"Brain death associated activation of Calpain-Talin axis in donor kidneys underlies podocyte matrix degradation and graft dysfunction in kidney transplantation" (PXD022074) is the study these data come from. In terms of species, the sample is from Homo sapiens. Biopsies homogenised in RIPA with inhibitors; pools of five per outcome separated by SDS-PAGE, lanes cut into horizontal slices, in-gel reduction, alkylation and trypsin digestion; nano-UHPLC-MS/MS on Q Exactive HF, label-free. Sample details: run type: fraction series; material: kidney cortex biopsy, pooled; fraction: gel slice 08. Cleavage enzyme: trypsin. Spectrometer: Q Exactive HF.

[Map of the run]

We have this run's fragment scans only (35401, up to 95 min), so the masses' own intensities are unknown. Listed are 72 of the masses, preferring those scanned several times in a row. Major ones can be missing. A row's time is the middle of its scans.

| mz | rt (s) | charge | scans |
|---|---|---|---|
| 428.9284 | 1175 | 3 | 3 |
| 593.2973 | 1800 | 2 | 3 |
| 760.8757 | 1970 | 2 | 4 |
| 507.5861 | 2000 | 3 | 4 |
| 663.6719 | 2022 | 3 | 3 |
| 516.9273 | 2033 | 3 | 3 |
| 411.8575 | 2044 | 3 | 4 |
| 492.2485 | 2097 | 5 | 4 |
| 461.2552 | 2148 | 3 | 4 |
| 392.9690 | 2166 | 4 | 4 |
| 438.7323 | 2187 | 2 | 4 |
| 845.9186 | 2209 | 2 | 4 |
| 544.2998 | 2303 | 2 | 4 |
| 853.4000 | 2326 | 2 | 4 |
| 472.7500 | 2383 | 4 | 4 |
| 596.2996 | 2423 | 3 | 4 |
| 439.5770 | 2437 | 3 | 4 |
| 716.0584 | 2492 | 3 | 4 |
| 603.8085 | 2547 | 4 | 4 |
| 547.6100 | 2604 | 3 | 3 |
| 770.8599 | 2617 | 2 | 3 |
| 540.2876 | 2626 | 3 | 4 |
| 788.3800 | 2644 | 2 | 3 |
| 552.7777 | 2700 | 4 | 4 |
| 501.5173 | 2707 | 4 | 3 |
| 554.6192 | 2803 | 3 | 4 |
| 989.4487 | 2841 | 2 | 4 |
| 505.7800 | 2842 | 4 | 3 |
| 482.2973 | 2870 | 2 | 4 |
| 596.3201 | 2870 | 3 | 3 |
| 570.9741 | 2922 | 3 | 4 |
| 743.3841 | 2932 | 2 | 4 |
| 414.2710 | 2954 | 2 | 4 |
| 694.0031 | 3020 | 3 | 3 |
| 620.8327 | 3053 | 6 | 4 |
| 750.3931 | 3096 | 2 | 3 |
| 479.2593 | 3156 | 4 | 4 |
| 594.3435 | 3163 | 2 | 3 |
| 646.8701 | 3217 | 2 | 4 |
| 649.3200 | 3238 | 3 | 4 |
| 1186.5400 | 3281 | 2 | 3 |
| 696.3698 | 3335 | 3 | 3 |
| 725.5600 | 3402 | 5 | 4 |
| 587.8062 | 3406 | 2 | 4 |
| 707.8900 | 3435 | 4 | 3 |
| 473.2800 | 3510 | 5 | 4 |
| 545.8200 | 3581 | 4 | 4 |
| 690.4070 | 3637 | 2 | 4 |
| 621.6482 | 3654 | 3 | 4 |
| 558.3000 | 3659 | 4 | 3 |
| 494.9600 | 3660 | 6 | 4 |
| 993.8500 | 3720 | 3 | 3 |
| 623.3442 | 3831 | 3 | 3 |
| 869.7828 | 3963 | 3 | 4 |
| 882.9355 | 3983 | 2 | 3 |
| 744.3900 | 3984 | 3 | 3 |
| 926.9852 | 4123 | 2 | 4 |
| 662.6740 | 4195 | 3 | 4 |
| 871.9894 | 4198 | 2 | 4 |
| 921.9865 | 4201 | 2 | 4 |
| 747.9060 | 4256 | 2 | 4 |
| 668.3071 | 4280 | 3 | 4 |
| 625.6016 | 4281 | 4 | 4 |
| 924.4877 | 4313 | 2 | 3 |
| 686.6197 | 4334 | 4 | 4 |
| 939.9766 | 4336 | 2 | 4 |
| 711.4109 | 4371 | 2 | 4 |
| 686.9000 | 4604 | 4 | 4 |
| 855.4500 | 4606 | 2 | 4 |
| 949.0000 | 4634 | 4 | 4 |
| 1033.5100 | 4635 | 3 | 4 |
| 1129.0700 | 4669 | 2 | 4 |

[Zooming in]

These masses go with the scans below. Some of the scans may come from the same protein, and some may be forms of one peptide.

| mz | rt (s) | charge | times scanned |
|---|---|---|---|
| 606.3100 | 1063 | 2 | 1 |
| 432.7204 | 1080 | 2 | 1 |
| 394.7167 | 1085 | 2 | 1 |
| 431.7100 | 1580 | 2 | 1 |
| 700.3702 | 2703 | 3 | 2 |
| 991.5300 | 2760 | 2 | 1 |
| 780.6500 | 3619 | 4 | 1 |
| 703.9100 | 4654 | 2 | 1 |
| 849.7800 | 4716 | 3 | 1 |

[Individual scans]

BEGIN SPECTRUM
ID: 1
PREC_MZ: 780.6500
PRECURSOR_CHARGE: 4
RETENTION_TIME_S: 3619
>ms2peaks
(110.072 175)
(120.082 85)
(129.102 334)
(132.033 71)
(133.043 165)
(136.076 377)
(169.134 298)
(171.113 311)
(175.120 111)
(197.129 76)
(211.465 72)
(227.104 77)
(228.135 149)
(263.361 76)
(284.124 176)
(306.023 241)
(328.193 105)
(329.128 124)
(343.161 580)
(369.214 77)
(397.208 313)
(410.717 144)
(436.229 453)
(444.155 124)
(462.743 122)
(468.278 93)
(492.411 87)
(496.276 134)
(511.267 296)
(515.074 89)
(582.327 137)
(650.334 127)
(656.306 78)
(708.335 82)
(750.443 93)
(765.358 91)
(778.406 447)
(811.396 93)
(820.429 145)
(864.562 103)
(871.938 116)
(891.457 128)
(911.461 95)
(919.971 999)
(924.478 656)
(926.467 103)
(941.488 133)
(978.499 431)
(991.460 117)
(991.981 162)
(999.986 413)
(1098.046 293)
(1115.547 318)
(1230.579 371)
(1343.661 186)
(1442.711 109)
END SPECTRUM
Leading candidate: no confident match
Some peaks fit a peptide that may have been co-isolated: LGGDPEKINPVC(+57.02)PADLVIDHSIQVDFNR, charge 4, m/z 780.40; its peaks: b2 171.113, y1 175.120, b3 228.135, b4 343.161, y3 436.229, b9 924.478, y8 978.499, y10 1230.579, y11 1343.661

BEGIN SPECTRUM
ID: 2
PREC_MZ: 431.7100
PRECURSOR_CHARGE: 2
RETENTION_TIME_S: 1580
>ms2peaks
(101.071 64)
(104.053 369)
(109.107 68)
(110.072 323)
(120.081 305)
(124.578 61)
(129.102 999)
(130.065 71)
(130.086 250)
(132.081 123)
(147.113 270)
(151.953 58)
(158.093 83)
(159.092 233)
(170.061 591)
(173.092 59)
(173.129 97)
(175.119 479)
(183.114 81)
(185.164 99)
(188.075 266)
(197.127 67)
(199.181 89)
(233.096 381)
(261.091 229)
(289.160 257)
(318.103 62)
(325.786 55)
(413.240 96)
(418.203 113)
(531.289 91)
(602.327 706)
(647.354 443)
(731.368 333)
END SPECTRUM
Leading candidate: MEALENR
Probability: 99%
Fragment annotation:
104.053	immonium M
158.093	y1-NH3
175.119	y1
233.096	a2
261.091	b2
289.160	y2
418.203	y3
531.289	y4
602.327	y5
731.368	y6

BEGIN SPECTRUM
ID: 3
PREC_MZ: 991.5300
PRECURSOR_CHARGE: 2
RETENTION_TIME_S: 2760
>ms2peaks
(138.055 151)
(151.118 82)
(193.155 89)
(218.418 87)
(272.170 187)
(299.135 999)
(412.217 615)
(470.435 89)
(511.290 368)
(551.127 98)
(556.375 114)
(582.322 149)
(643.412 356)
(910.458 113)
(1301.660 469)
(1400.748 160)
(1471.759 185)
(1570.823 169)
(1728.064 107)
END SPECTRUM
Leading candidate: NSPGLLVSPGNLNKNMQAK
Probability: 55%
Fragment annotation:
299.135	b3
582.322	b6
1301.660	y12
1400.748	y13

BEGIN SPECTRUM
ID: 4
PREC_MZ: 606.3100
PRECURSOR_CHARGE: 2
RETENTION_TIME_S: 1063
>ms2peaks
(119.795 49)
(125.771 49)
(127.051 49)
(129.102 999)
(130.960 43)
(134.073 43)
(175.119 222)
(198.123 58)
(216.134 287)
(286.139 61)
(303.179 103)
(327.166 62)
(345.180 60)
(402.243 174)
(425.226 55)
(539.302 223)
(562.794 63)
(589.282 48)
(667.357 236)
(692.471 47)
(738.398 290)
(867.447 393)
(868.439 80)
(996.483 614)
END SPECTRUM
Leading candidate: SKEEAQHVQR
Probability: 99%
Fragment annotation:
175.119	y1
198.123	b2-H2O
216.134	b2
303.179	y2
327.166	b3-H2O
345.180	b3
402.243	y3
425.226	y7-H2O++
539.302	y4
562.794	y9++
667.357	y5
738.398	y6
867.447	y7
996.483	y8

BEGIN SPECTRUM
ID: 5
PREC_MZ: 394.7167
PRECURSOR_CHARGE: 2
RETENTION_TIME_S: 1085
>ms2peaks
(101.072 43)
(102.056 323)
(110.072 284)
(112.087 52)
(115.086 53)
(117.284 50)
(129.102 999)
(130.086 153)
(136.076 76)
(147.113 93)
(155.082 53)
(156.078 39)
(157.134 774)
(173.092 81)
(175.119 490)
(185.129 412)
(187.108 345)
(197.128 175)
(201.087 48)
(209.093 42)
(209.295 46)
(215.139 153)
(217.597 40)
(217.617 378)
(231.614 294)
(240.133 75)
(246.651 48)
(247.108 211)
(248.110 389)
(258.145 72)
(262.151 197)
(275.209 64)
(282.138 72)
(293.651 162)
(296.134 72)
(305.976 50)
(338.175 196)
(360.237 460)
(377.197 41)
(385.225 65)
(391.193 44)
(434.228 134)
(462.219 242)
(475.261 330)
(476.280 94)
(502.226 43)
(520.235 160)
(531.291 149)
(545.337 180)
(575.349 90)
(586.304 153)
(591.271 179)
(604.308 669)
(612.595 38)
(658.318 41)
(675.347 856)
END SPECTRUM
Leading candidate: LAEDGKR
Probability: 95%
Fragment annotation:
102.056	immonium E
112.087	immonium R-NH3
157.134	a2
173.092	internal AE-CO
175.119	y1
185.129	b2
201.087	internal AE
293.651	y5-H2O++
338.175	y6++
360.237	y3
475.261	y4
586.304	y5-H2O
604.308	y5
658.318	y6-NH3
675.347	y6

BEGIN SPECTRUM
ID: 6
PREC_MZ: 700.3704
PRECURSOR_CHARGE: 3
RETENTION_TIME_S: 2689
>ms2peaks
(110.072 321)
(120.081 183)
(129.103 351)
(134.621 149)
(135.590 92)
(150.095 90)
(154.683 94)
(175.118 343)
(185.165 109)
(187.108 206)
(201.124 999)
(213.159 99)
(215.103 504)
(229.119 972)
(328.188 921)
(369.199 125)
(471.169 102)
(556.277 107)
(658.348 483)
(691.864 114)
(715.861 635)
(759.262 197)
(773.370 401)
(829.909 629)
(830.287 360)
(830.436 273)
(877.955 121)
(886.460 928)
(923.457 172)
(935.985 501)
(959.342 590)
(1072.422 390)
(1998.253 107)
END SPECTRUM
Leading candidate: DLVIIDDRHVYTQQEVR
Probability: 99%
Fragment annotation:
110.072	immonium H
175.118	y1
185.165	internal LV-CO
201.124	a2
213.159	internal LV
229.119	b2
328.188	b3
658.348	y10++
715.861	y11++
773.370	y12++
829.909	y13++
877.955	y14-NH3++
886.460	y14++
923.457	y7
935.985	y15++

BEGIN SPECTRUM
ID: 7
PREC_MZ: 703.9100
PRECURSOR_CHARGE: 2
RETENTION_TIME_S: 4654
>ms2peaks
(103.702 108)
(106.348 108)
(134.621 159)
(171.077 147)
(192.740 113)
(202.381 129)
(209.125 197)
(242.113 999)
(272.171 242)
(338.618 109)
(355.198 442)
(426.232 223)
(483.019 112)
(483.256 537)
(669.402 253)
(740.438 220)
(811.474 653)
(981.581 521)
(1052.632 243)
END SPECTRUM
Leading candidate: (+42.01)-AGALAGLAAGLQVPR
Probability: 99%
Fragment annotation:
171.077	b2
242.113	b3
272.171	y2
355.198	b4
426.232	b5
483.256	b6
669.402	y6
740.438	y7
811.474	y8
981.581	y10
1052.632	y11

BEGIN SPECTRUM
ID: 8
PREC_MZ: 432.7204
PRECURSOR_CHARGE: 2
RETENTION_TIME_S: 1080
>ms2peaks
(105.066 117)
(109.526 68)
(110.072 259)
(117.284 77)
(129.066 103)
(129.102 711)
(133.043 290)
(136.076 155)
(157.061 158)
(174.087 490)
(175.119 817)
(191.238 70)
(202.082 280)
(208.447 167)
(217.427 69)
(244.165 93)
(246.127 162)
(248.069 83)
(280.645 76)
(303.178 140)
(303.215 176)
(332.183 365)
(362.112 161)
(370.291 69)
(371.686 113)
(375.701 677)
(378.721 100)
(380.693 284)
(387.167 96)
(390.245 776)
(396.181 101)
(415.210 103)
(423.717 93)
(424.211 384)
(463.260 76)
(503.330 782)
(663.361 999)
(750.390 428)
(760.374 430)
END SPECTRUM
Leading candidate: NSC(+57.02)ISKR
Probability: 99%
Fragment annotation:
133.043	immonium C(cam)
174.087	a2
175.119	y1
202.082	b2
248.069	internal SC(+57.02)
303.215	y2
332.183	y5++
362.112	b3
375.701	y6++
390.245	y3
423.717	prec-H2O++
424.211	prec-NH3++
503.330	y4
663.361	y5
750.390	y6

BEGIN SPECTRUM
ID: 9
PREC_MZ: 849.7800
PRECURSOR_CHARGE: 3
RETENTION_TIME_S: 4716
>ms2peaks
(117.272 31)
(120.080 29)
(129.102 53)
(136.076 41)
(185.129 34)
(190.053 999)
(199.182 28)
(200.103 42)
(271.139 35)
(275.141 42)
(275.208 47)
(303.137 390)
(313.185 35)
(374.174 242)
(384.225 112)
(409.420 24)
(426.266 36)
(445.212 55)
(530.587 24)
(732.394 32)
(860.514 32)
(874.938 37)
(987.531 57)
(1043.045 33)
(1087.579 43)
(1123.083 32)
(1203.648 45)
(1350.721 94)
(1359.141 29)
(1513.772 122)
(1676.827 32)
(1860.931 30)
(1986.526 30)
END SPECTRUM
Leading candidate: ALIQPSKC(+57.02)SPLVNISGPLDHSSPK as its M+2 isotope
Probability: 50%
Competing matches: ALIQPSKC(+57.02)SPLVN(+0.98)ISGPLDHSSPK as its M+1 isotope (5%); EIMQHRFFAGIVWQHVYEKK as its M+1 isotope (5%)
Fragment annotation, assuming the first:
129.102	y1-H2O
185.129	b2
313.185	y3-H2O
426.266	b4
732.394	y14++
987.531	b19-NH3++
1350.721	y13

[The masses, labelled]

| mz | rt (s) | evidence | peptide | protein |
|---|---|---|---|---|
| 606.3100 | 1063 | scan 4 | SKEEAQHVQR | CD93 |
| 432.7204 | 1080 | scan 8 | NSC(+57.02)ISKR | CD93 |
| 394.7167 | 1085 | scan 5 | LAEDGKR | MATN2 |
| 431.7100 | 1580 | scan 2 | MEALENR | MATN2 |
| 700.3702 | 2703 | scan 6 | DLVIIDDRHVYTQQEVR | FIG4 |
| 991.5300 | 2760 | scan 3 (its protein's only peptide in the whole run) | NSPGLLVSPGNLNKNMQAK (uncertain) | MEF2C, if the peptide is right (rests on one peptide) |
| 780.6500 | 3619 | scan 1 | unlabelled | - |
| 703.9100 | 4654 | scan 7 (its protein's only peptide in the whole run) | (+42.01)-AGALAGLAAGLQVPR | MLXIPL (rests on one peptide) |
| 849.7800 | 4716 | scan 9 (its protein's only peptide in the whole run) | ALIQPSKC(+57.02)SPLVNISGPLDHSSPK as its M+2 isotope (only a guess) | KCNH7, if the peptide is right (rests on one peptide) |

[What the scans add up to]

- Scans 2 and 5: 2 peptides of Matrilin-2 (MATN2, O00339). These scans cover residues 311-317 and 946-952 of its 956 residues.
- Scans 4 and 8: 2 peptides of Complement component C1q receptor (CD93, Q9NPY3). These scans cover residues 65-74 and 134-140 of its 652 residues.